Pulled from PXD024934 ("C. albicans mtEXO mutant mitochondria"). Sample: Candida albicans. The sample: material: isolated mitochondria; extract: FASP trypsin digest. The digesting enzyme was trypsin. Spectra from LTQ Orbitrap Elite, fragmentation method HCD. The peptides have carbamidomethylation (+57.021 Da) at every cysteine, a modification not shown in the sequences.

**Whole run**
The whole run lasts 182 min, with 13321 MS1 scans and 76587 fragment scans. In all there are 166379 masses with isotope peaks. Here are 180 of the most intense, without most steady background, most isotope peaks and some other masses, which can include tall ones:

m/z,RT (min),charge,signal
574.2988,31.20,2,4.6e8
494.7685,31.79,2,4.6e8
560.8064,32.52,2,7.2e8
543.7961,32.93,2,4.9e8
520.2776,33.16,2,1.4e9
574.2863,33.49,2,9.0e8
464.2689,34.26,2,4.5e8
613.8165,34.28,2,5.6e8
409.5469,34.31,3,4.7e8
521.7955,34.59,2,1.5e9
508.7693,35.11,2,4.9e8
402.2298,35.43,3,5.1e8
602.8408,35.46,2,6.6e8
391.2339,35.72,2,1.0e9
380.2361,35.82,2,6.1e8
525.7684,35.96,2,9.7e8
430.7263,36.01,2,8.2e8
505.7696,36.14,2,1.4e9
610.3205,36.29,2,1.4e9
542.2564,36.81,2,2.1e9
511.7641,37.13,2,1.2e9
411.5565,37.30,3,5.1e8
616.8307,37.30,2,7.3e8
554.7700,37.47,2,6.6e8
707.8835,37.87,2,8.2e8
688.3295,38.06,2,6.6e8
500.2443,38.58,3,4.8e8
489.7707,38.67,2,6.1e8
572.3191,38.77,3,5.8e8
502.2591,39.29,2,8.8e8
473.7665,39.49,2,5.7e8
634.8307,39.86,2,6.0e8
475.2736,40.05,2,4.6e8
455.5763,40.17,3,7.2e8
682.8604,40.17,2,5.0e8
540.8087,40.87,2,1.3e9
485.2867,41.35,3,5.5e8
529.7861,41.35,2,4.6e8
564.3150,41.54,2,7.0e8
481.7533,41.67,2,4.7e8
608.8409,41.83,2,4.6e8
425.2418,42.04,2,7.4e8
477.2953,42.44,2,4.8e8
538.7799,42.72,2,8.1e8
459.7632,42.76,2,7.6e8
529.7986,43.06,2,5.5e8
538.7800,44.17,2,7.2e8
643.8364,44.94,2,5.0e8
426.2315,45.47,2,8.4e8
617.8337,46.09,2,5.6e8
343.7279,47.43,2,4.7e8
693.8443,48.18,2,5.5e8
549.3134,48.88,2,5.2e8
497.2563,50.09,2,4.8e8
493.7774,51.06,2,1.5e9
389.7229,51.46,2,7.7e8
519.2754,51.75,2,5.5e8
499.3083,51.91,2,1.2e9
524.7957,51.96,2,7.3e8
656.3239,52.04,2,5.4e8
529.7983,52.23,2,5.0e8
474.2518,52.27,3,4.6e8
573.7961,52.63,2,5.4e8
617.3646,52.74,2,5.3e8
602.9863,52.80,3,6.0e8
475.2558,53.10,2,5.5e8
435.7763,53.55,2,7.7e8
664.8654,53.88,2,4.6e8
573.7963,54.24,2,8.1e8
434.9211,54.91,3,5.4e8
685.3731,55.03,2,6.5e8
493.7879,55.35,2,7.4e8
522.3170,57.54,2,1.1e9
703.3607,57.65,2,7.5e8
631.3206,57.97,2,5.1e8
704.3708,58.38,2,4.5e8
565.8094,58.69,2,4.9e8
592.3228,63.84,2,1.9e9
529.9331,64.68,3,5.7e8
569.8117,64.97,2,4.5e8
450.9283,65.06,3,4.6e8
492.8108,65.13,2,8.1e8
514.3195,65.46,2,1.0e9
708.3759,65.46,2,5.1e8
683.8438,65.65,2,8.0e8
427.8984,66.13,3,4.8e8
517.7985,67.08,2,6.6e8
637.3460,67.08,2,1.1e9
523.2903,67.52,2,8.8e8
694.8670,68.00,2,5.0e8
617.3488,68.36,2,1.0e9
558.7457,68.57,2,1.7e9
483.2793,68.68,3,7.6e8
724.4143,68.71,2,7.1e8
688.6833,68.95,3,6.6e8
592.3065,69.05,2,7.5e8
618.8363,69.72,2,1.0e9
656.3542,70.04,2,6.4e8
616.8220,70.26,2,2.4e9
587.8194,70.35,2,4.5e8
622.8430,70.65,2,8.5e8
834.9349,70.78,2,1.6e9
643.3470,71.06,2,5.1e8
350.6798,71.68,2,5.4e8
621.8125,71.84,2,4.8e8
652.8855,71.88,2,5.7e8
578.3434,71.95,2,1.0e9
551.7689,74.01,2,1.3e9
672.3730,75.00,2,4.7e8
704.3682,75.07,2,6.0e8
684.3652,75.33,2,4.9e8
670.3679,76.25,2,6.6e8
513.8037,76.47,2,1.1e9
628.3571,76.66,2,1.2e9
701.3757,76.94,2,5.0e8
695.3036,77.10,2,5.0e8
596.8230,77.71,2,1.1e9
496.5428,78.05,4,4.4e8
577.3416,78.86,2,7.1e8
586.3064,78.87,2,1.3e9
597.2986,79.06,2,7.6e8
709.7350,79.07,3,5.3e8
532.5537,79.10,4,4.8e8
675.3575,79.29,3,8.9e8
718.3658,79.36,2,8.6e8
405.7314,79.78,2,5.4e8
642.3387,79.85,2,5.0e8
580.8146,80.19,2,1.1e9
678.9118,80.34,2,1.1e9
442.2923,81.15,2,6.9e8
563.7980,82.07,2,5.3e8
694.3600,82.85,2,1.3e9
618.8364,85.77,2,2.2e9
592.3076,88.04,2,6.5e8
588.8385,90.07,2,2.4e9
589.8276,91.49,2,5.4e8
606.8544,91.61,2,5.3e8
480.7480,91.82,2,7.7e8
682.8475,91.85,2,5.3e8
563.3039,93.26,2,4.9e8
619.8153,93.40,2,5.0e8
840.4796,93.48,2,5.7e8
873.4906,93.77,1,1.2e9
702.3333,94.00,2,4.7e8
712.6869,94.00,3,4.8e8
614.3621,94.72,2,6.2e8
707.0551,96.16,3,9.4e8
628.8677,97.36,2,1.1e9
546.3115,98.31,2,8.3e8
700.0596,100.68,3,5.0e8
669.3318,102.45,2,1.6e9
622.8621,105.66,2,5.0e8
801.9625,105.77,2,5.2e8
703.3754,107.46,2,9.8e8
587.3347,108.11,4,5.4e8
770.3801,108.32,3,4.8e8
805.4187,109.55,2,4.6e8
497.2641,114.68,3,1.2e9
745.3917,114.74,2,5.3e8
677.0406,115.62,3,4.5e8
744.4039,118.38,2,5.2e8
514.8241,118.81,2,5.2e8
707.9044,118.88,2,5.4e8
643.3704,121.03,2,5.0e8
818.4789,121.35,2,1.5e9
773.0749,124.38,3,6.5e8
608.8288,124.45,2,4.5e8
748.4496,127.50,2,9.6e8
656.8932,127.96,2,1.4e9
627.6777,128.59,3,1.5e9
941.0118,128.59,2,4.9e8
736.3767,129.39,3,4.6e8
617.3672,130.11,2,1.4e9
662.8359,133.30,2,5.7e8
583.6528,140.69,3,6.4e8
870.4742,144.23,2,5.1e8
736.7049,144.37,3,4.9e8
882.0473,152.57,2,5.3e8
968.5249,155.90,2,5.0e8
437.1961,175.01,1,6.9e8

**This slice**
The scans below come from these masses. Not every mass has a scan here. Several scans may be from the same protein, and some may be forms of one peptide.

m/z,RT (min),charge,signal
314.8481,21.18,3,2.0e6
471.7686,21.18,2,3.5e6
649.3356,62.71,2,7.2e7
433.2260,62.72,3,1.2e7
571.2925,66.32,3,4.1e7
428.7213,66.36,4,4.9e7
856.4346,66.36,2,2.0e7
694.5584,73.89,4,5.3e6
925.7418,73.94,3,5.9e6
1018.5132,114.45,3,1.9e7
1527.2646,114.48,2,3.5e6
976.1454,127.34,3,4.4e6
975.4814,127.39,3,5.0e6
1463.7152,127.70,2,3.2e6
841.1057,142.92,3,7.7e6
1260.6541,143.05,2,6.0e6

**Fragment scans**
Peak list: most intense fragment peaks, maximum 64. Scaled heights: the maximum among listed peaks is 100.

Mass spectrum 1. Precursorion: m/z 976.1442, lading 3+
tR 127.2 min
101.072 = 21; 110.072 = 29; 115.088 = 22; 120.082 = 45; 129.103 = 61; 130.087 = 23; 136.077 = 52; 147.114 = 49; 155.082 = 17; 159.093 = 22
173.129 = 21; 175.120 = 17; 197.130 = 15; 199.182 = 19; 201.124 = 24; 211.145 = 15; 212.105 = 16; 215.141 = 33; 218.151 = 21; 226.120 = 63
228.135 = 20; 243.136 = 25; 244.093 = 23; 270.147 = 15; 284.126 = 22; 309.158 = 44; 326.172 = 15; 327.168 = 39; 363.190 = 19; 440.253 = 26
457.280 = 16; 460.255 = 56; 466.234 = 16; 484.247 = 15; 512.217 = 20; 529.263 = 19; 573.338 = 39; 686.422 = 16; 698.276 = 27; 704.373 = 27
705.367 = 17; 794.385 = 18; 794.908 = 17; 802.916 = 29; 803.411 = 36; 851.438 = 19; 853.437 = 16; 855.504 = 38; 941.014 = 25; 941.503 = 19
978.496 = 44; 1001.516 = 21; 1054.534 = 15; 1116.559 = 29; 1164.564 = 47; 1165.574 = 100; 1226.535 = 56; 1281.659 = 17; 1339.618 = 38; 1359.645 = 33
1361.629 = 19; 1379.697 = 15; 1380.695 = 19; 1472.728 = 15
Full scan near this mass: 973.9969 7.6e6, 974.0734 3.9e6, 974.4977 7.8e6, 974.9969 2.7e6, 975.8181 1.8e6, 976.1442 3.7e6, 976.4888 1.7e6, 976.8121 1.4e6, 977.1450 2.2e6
Fragment assignments: 129.103 y1-H2O | 1226.535 b12 | 460.255 y4 | 147.114 y1 | 573.338 y5 | 1339.618 b13 | 1359.645 y12 | 1116.559 y10 | 201.124 b2 | 130.087 y1-NH3 | 101.072 imm Q | 173.129 a2 | 218.151 y2 | 529.263 b5 | 686.422 y6 | 1472.728 y13
ID: LSVNDPNANDADILINEDGEEIINQAK with an M+2 precursor
Estimated confidence: 98%
Other contenders: nothing close

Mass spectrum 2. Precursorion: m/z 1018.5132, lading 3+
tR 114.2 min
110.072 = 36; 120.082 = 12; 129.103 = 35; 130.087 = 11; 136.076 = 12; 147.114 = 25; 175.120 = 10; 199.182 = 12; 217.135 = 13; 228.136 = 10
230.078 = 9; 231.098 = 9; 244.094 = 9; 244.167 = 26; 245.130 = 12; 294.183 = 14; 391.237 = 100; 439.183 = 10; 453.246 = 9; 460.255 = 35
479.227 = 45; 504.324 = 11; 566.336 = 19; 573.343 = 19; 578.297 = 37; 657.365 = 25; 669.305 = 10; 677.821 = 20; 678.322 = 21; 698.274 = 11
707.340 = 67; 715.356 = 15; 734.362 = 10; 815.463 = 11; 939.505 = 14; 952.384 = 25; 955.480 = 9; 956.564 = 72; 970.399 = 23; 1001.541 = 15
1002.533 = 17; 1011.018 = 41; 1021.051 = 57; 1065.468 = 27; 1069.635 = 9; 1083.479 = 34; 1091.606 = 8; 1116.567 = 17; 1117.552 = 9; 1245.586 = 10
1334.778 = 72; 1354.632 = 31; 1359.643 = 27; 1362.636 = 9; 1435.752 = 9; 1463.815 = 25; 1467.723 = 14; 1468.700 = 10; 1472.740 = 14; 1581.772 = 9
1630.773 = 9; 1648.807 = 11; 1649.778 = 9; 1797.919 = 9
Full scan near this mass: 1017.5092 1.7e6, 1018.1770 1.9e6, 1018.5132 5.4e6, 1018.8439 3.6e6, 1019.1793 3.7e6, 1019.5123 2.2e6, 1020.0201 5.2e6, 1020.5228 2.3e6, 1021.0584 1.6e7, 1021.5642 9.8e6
Fragment assignments: 460.255 y4 | 129.103 y1-H2O | 1354.632 b13 | 1359.643 y12 | 147.114 y1 | 657.365 b6 | 678.322 b13^2 iso1 | 677.821 b13^2 | 573.343 y5 | 1116.567 y10 | 1001.541 y9 | 1472.740 y13 | 939.505 b9 | 1467.723 b14 | 815.463 y7 | 130.087 y1-NH3 | 734.362 b14^2 | 1245.586 y11 | 669.305 b13-NH3^2 | 1362.636 y25^2
ID: KLSVNDPNANDADILINEDGEEIINQAK with an M+1 precursor
Estimated confidence: 99%
Other contenders: nothing close

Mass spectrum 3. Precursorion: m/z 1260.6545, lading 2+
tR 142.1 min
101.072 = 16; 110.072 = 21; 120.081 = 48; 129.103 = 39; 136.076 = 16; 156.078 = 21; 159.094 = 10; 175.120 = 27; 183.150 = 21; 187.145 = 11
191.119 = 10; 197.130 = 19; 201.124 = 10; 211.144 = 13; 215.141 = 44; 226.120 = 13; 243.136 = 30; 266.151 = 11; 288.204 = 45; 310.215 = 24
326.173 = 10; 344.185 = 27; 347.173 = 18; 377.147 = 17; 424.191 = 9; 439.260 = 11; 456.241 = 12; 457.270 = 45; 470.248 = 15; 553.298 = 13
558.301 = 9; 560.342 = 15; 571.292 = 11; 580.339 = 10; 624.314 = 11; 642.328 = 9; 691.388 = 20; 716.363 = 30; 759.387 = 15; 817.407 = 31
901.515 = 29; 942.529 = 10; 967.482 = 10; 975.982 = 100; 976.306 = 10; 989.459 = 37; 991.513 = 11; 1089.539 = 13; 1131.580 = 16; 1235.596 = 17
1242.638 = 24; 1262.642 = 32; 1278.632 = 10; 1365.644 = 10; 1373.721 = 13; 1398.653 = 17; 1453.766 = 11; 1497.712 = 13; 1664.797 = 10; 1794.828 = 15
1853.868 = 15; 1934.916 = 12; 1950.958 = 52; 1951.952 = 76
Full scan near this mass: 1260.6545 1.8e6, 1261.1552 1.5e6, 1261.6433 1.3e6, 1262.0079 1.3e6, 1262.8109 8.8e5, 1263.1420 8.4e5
Fragment assignments: 975.982 y18^2 | 1951.952 y18 iso1 | 1950.958 y18 | 120.081 imm F | 288.204 y2 | 457.270 b4 | 215.141 b2 | 989.459 y9 | 817.407 y7 | 243.136 LE internal | 716.363 y6 | 344.185 TLE internal | 175.120 y1 | 310.215 b3-H2O | 183.150 LP-CO internal | 197.130 b2-H2O | 1398.653 y12 | 1235.596 y11 | 136.076 imm Y | 211.144 LP internal | 553.298 PPASTV internal | 1497.712 y13 | 439.260 b4-H2O | 266.151 PPA internal | 187.145 a2 | 326.173 TLE-H2O internal | 201.124 TV internal | 967.482 y18-NH3^2
ID: ITLELPPASTVYFVGDTPESDIR
Estimated confidence: 99%
Other contenders: nothing close

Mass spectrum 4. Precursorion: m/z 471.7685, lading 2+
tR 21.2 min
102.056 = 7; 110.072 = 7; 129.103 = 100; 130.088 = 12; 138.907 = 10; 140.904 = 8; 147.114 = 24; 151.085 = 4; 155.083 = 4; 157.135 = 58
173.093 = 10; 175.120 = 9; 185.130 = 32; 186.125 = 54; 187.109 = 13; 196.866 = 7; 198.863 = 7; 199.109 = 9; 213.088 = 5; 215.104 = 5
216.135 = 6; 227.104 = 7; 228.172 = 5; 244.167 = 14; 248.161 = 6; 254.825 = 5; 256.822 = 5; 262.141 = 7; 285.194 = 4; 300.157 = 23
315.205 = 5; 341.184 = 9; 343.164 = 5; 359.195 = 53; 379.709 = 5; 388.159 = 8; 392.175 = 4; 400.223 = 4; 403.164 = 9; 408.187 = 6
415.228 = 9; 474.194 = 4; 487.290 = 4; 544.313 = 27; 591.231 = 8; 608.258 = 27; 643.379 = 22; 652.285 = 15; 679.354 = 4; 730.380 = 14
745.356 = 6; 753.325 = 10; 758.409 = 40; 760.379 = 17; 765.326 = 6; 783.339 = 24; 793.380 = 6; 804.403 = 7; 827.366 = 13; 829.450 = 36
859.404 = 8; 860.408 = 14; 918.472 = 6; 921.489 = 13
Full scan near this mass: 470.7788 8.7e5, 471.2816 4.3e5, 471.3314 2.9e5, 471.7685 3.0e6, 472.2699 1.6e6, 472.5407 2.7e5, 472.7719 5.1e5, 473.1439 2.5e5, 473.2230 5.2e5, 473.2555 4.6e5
Fragment assignments: 129.103 y1-H2O | 157.135 a2 | 359.195 y3 | 758.409 y7 | 829.450 y8 | 185.130 b2 | 544.313 y5 | 147.114 y1 | 300.157 b3 | 643.379 y6 | 130.088 y1-NH3 | 341.184 y3-H2O | 415.228 y8^2 | 262.141 y2 | 379.709 y7^2 | 343.164 ADVG internal | 285.194 VGK internal | 400.223 DVGK internal | 487.290 y4
ID: IADVGKPDK
Estimated confidence: 99%
Other contenders: nothing close

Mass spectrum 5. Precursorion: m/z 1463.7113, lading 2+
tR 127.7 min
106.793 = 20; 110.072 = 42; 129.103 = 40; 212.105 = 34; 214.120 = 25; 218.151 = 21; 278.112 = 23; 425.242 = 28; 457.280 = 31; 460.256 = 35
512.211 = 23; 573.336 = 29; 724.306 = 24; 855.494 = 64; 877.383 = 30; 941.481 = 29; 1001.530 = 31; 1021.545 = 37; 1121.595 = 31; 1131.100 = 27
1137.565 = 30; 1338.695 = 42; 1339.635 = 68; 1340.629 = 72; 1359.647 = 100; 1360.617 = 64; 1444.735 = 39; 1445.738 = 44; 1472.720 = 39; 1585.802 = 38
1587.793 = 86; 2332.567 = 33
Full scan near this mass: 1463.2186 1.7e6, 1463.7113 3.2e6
Fragment assignments: 1359.647 y12 | 129.103 y1-H2O | 1472.720 y13 | 1585.802 y14 | 460.256 y4 | 1001.530 y9 | 573.336 y5 | 724.306 b7-NH3 | 512.211 PNAND internal | 218.151 y2
ID: LSVN(deam)DPNANDADILINEDGEEIINQAK with an M+1 precursor
Estimated confidence: 30%
Other contenders: LSVNDPNAN(deam)DADILINEDGEEIINQAK with an M+1 precursor, 20%; LSVNDPN(deam)ANDADILINEDGEEIINQAK with an M+1 precursor, 20%; LSVNDPNANDADILINEDGEEIINQAK with an M+2 precursor, 15%
A deamidated peptide is hard to tell from a heavier isotope of the unmodified one.

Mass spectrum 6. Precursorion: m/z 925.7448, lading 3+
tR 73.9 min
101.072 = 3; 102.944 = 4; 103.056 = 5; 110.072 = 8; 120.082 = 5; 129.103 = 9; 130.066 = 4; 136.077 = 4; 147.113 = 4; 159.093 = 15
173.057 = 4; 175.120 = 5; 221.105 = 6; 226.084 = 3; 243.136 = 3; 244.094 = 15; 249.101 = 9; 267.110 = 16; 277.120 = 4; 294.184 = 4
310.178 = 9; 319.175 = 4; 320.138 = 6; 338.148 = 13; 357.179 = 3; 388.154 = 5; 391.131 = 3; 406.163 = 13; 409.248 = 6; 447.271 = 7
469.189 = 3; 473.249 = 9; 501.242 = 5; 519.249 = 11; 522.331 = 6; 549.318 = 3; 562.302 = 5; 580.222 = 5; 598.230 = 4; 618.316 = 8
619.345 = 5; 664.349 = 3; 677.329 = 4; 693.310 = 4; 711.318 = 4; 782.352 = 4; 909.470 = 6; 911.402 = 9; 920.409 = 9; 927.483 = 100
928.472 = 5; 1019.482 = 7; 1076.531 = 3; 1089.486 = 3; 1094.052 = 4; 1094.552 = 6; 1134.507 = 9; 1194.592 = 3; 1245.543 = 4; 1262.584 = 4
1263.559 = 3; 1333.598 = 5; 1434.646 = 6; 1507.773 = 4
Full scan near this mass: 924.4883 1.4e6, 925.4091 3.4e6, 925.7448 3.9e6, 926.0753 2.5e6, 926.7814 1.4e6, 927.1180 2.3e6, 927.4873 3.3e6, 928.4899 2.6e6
Fragment assignments: 267.110 b2 | 159.093 imm W | 338.148 b3 | 911.402 b8 | 920.409 y8 | 249.101 b2-H2O | 1134.507 y10 | 110.072 imm H | 447.271 y4 | 1019.482 y9 | 320.138 b3-H2O | 1434.646 y13 | 175.120 y1 | 562.302 y5 | 580.222 b5-H2O | 1333.598 y12 | 501.242 y9-H2O^2 | 1262.584 y11 | 782.352 b7 | 319.175 y3 | 598.230 b5 | 677.329 y6 | 693.310 b6-H2O | 711.318 b6 | 1245.543 y11-NH3 | 101.072 imm Q | 469.189 b4
ID: EHAMELAEWNETAQDVNEDDKGSR with an M+1 precursor
Estimated confidence: 90%
Other contenders: EHAMELAEWN(deam)ETAQDVNEDDKGSR, 10%
A deamidated peptide is hard to tell from a heavier isotope of the unmodified one.

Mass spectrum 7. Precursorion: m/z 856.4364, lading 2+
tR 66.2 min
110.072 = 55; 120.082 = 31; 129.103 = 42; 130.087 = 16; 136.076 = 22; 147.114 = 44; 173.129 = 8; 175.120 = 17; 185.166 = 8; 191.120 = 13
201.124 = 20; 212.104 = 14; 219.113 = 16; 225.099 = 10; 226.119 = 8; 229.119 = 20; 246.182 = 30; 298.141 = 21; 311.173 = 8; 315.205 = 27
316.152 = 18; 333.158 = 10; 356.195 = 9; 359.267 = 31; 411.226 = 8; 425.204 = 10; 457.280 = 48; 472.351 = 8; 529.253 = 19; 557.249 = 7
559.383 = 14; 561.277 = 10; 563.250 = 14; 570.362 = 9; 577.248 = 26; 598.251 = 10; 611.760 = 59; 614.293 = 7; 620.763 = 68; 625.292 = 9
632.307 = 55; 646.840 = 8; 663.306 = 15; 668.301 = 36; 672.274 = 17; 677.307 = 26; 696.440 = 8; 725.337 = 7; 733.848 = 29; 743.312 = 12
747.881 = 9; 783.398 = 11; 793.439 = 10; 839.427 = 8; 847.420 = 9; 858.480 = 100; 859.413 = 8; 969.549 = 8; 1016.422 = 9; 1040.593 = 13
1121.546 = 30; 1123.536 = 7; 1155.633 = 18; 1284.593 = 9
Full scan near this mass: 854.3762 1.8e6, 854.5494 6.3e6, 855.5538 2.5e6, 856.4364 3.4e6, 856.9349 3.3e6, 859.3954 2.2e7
Fragment assignments: 620.763 b11^2 | 611.760 b11-H2O^2 | 110.072 imm H | 147.114 y1 | 129.103 y1-H2O | 668.301 b12-H2O^2 | 359.267 y3 | 120.082 imm F | 246.182 y2 | 733.848 b13^2 | 677.307 b12^2 | 577.248 b10^2 | 201.124 SI internal | 529.253 a5 | 1155.633 y10 | 672.274 b6 | 130.087 y1-NH3 | 219.113 b2 | 559.383 y5 | 191.120 a2 | 1040.593 y9 | 743.312 b7 | 225.099 SH internal | 333.158 b3 | 1016.422 b9 | 847.420 precursor-H2O^2 | 646.840 y11^2 | 969.549 y8 | 173.129 SI-CO internal | 696.440 y6 | 472.351 y4 | 557.249 b5 | 725.337 b13-NH3^2
ID: FANSHDASWHSILVK
Estimated confidence: 99%
Other contenders: nothing close

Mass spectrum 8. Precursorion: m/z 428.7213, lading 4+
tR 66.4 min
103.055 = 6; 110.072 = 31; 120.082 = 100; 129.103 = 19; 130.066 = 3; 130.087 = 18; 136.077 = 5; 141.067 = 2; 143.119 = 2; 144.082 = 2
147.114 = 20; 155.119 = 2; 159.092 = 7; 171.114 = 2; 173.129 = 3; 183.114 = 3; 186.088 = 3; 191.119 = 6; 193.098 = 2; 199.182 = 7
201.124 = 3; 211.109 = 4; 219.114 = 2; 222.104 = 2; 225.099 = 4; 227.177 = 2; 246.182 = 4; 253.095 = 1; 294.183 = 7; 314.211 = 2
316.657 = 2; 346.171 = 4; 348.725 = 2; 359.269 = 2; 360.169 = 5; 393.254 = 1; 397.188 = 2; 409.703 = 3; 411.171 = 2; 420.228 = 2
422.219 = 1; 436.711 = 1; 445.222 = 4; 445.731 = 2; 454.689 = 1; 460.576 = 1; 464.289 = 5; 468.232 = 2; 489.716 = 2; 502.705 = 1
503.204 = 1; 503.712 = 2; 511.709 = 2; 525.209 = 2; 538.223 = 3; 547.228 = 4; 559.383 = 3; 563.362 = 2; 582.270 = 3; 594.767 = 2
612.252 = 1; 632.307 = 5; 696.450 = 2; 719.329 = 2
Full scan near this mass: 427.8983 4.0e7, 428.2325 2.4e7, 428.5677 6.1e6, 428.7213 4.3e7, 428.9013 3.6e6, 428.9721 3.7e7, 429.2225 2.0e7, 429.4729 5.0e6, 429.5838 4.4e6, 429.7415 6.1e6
Same neutral mass as scan 7, in a different charge state and at about the same time. Shared peaks include that scan's b2, y1, y2, y3, y5 and y6.
Fragment assignments: 120.082 imm F | 110.072 imm H | 147.114 y1 | 129.103 y1-H2O | 130.087 y1-NH3 | 199.182 IL-CO internal | 159.092 imm W | 191.119 a2 | 225.099 SH internal | 246.182 y2 | 559.383 y5 | 201.124 SI internal | 173.129 SI-CO internal | 183.114 SI-H2O internal | 186.088 AN internal | 314.211 SIL internal | 219.114 b2 | 227.177 IL internal | 696.450 y6 | 348.725 y6^2 | 359.269 y3 | 253.095 HD internal | 612.252 b11-NH3^2 | 460.576 y12^3
ID: FANSHDASWHSILVK
Estimated confidence: 99%
Other contenders: nothing close

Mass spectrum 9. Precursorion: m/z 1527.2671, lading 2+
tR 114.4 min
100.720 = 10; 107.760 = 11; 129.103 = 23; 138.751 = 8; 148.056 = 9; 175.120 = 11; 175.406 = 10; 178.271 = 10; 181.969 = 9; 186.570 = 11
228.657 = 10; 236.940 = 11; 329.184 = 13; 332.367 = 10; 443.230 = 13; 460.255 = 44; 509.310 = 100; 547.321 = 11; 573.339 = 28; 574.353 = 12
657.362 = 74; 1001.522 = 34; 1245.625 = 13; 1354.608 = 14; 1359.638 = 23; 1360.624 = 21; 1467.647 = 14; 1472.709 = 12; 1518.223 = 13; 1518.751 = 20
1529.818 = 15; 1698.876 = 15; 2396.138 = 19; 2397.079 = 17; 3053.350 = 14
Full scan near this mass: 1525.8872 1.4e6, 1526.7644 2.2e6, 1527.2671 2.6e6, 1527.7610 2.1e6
Fragment assignments: 657.362 b6 | 460.255 y4 | 1001.522 y9 | 573.339 y5 | 1359.638 y12 | 129.103 y1-H2O | 2396.138 y22 | 1698.876 y15 | 1354.608 b13 | 329.184 y3-NH3 | 443.230 y4-NH3 | 1518.223 precursor-NH3^2 | 1472.709 y13
ID: KLSVNDPNANDADILINEDGEEIINQAK with an M+1 precursor
Estimated confidence: 90%
Other contenders: nothing close

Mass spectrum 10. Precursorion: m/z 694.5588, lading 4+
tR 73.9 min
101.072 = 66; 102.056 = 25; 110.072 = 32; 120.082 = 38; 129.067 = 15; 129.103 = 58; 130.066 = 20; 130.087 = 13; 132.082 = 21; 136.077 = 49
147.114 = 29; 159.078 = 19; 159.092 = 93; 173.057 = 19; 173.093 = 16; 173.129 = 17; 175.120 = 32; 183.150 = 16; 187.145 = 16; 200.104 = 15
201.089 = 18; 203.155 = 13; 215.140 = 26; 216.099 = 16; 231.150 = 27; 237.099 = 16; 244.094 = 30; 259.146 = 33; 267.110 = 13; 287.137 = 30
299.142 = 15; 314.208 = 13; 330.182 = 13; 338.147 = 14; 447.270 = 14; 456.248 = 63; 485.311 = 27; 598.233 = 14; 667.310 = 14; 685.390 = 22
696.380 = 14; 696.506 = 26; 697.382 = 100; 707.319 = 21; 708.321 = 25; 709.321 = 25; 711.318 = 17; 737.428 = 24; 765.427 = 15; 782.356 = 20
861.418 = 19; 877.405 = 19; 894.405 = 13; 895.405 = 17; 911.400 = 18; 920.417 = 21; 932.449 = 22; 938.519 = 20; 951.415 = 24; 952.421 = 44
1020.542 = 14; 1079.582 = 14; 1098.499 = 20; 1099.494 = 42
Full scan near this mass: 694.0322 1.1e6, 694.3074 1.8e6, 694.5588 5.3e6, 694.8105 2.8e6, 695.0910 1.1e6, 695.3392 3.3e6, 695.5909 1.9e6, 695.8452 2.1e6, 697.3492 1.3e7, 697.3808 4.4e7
Fragment assignments: 159.092 imm W | 101.072 imm Q | 110.072 imm H | 175.120 y1 | 709.321 y13-NH3^2 | 102.056 a1 | 920.417 y8 | 782.356 b7 | 911.400 b8 | 711.318 b6 | 447.270 y4 | 667.310 y12^2 | 338.147 b3 | 598.233 b5 | 267.110 b2
ID: EHAMELAEWNETAQDVNEDDKGSR with an M+1 precursor
Estimated confidence: 90%
Other contenders: nothing close

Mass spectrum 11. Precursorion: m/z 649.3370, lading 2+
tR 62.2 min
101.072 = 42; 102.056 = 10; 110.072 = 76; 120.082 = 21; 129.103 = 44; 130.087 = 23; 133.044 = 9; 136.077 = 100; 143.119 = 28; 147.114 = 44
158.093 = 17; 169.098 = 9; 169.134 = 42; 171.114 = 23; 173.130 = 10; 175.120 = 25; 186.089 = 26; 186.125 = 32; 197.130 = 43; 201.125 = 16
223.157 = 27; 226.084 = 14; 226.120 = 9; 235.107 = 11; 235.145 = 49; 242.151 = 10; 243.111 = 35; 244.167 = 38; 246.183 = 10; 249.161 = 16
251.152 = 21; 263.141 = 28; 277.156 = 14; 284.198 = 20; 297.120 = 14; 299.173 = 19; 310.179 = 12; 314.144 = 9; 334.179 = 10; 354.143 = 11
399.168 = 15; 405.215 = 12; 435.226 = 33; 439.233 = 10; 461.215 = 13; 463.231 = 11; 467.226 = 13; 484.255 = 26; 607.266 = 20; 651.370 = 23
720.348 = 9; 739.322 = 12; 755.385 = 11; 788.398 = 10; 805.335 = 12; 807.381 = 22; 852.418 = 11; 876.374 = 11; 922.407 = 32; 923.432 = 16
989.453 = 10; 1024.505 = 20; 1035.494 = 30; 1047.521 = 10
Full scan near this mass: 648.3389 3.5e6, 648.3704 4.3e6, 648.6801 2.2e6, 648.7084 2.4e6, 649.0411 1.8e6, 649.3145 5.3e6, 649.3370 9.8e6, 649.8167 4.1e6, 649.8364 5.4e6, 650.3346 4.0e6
Fragment assignments: 110.072 imm H | 147.114 y1 | 129.103 y1-H2O | 223.157 a2 | 130.087 y1-NH3 | 251.152 b2 | 739.322 b6 | 246.183 y2 | 102.056 imm E | 1047.521 y9 | 133.044 imm C(cam)
ID: HLCNDVLEAVK
Estimated confidence: 99%
Other contenders: nothing close

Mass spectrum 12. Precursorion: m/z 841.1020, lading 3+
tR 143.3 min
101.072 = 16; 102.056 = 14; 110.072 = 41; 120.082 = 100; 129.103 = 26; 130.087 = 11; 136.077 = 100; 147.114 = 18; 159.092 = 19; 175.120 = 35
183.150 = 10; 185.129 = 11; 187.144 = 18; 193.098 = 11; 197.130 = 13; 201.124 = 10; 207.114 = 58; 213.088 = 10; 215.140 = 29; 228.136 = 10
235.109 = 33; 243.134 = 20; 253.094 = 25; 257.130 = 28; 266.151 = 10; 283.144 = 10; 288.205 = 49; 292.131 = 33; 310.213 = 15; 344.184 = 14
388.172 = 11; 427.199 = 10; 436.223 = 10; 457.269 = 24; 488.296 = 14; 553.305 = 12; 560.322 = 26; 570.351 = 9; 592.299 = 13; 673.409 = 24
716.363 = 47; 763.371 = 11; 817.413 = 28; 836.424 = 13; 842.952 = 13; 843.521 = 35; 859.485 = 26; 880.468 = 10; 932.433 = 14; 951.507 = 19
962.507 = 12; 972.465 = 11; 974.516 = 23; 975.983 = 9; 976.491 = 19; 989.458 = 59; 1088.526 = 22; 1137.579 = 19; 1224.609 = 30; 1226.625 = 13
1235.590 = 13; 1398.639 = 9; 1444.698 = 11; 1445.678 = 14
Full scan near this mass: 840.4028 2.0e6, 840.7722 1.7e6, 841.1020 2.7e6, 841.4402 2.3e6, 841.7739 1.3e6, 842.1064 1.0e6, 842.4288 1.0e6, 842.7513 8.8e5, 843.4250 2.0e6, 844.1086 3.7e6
Fragment assignments: 136.077 imm Y | 120.082 imm F | 989.458 y9 | 288.205 y2 | 716.363 y6 | 175.120 y1 | 215.140 b2 | 817.413 y7 | 457.269 b4 | 1088.526 y10 | 243.134 LE internal | 976.491 y18^2 iso1 | 187.144 a2 | 310.213 b3-H2O | 932.433 y8 | 344.184 TLE internal | 102.056 imm E | 1235.590 y11 | 197.130 b2-H2O | 553.305 PPASTV internal | 201.124 TV internal | 266.151 PPA internal | 570.351 b5 | 975.983 y18^2
ID: ITLELPPASTVYFVGDTPESDIR with an M+1 precursor
Estimated confidence: 99%
Other contenders: nothing close

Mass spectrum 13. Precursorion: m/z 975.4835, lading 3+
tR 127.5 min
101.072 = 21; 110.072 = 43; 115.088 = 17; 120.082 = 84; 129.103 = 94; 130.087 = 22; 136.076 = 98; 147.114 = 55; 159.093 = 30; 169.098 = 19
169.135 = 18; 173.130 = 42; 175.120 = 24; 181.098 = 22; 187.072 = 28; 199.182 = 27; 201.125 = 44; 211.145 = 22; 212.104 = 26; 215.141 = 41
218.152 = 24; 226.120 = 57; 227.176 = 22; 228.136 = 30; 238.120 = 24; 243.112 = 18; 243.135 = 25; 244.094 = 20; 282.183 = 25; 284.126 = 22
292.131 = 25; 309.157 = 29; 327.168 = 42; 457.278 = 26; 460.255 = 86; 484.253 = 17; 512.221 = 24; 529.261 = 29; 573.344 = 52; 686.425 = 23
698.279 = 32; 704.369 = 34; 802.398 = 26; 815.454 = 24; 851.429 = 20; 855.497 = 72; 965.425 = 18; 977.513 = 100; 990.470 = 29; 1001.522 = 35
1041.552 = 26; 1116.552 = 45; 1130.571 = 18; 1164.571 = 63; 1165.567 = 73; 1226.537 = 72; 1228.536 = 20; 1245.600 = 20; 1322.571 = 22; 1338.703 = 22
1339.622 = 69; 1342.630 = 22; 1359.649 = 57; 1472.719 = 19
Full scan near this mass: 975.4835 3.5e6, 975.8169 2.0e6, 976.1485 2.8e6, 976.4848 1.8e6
Fragment assignments: 129.103 y1-H2O | 460.255 y4 | 1226.537 b12 | 1339.622 b13 | 1359.649 y12 | 147.114 y1 | 573.344 y5 | 1116.552 y10 | 201.125 b2 | 173.130 a2 | 1001.522 y9 | 529.261 b5 | 282.183 b3-H2O | 218.152 y2 | 686.425 y6 | 1342.630 y12-NH3 | 130.087 y1-NH3 | 101.072 imm Q | 1245.600 y11 | 1472.719 y13
ID: LSVNDPNANDADILINEDGEEIINQAK
Estimated confidence: 99%
Other contenders: nothing close

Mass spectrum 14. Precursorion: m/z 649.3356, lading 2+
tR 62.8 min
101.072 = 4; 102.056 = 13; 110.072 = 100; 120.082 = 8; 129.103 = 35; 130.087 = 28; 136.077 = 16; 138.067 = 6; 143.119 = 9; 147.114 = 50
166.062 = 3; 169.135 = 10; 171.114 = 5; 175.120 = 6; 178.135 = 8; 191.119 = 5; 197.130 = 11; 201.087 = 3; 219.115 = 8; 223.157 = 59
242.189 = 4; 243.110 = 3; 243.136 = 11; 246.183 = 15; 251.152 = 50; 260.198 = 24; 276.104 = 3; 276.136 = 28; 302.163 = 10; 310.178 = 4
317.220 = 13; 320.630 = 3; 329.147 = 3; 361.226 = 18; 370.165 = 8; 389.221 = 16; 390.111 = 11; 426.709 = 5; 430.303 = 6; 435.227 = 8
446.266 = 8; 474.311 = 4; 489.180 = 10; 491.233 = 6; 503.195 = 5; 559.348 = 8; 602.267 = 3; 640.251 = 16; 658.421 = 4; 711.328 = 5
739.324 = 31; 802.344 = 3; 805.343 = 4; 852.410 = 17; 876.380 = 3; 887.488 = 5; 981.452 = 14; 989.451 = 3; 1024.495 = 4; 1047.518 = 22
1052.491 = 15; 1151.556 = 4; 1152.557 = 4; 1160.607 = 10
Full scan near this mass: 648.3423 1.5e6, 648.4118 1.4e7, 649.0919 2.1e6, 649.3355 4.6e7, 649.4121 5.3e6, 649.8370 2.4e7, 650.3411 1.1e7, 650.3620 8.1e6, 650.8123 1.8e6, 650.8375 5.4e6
Same precursor as scan 11. Recurring here: that scan's b2, b6, y1, y2 and y9.
Fragment assignments: 110.072 imm H | 223.157 a2 | 251.152 b2 | 147.114 y1 | 129.103 y1-H2O | 739.324 b6 | 130.087 y1-NH3 | 1047.518 y9 | 852.410 b7 | 640.251 b5 | 1052.491 b9 | 246.183 y2 | 981.452 b8 | 102.056 imm E | 317.220 y3 | 243.136 LE internal | 390.111 CND internal | 1160.607 y10 | 489.180 CNDV internal | 143.119 AV-CO internal | 559.348 y5 | 446.266 y4 | 370.165 b6^2 | 491.233 b8^2 | 171.114 AV internal | 426.709 b7^2 | 887.488 y8 | 711.328 a6 | 503.195 LCND internal | 1152.557 b10 iso1 | 658.421 y6 | 1151.556 b10 | 1024.495 a9 | 329.147 NDV internal | 201.087 EA internal | 320.630 b5^2
ID: HLCNDVLEAVK
Estimated confidence: 99%
Other contenders: nothing close

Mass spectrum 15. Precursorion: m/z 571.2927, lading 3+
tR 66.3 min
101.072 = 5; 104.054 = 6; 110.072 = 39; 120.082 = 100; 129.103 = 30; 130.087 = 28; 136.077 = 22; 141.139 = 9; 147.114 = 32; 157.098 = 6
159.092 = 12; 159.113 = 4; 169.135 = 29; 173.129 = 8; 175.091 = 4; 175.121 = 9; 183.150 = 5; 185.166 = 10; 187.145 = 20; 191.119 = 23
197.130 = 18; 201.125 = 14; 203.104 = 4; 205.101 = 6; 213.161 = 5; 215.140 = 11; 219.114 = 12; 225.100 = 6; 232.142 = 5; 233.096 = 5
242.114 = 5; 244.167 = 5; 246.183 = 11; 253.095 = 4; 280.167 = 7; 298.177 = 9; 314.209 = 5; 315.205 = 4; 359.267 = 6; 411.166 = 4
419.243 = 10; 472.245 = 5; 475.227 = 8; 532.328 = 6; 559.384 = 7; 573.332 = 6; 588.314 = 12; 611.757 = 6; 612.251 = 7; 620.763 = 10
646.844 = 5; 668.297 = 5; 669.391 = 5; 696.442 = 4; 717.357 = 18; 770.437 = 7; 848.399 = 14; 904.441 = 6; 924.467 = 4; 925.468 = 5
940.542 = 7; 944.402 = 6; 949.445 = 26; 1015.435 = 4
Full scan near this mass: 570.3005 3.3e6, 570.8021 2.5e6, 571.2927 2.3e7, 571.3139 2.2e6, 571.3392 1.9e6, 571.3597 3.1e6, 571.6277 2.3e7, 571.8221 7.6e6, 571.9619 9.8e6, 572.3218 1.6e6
The same neutral mass as scan 8, in a different charge state and at about the same time. Recurring here: scan 8's b2, y1, y2, y3, y5 and y6.
Fragment assignments: 120.082 imm F | 110.072 imm H | 147.114 y1 | 129.103 y1-H2O | 130.087 y1-NH3 | 191.119 a2 | 201.125 SI internal | 219.114 b2 | 159.092 imm W | 246.183 y2 | 620.763 b11^2 | 185.166 LV-CO internal | 173.129 SI-CO internal | 559.384 y5 | 612.251 b11-NH3^2 | 611.757 b11-H2O^2 | 225.100 SH internal | 359.267 y3 | 646.844 y11^2 | 213.161 LV internal | 668.297 b12-H2O^2 | 314.209 SIL internal | 696.442 y6 | 253.095 HD internal | 411.166 SHDA internal
ID: FANSHDASWHSILVK
Estimated confidence: 99%
Other contenders: nothing close
Probable second peptide in the scan: TTGLTHLPFR, charge 2, m/z 571.82; its peaks: 175.121 y1 | 203.104 b2 | 419.243 y3 | 532.328 y4 | 669.391 y5 | 770.437 y6 | 940.542 y8

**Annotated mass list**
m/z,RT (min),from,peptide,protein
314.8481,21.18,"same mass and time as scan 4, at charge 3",IADVGKPDK,SRG1
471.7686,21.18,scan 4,IADVGKPDK,SRG1
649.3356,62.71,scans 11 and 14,HLCNDVLEAVK,SRG1
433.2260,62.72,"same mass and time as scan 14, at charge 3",HLCNDVLEAVK,SRG1
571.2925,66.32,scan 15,FANSHDASWHSILVK,SRG1
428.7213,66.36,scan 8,FANSHDASWHSILVK,SRG1
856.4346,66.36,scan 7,FANSHDASWHSILVK,SRG1
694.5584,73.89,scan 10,EHAMELAEWNETAQDVNEDDKGSR with an M+1 precursor,SRG1
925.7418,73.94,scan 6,EHAMELAEWNETAQDVNEDDKGSR with an M+1 precursor,SRG1
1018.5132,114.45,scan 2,KLSVNDPNANDADILINEDGEEIINQAK with an M+1 precursor,SRG1
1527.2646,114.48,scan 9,KLSVNDPNANDADILINEDGEEIINQAK with an M+1 precursor,SRG1
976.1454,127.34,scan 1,LSVNDPNANDADILINEDGEEIINQAK with an M+2 precursor,SRG1
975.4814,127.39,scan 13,LSVNDPNANDADILINEDGEEIINQAK,SRG1
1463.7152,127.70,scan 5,LSVN(deam)DPNANDADILINEDGEEIINQAK with an M+1 precursor (uncertain),SRG1
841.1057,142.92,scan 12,ITLELPPASTVYFVGDTPESDIR with an M+1 precursor,SRG1
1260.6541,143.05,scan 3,ITLELPPASTVYFVGDTPESDIR,SRG1

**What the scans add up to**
- Scans 1, 2, 3, 4, 5, 6, 7, 8, 9, 10, 11, 12, 13, 14 and 15: 7 peptides of Phosphatidyl synthase (SRG1, A0A1D8PNE5). These scans cover residues 373-400, 436-482, 498-508 and 514-537 of its 597 residues.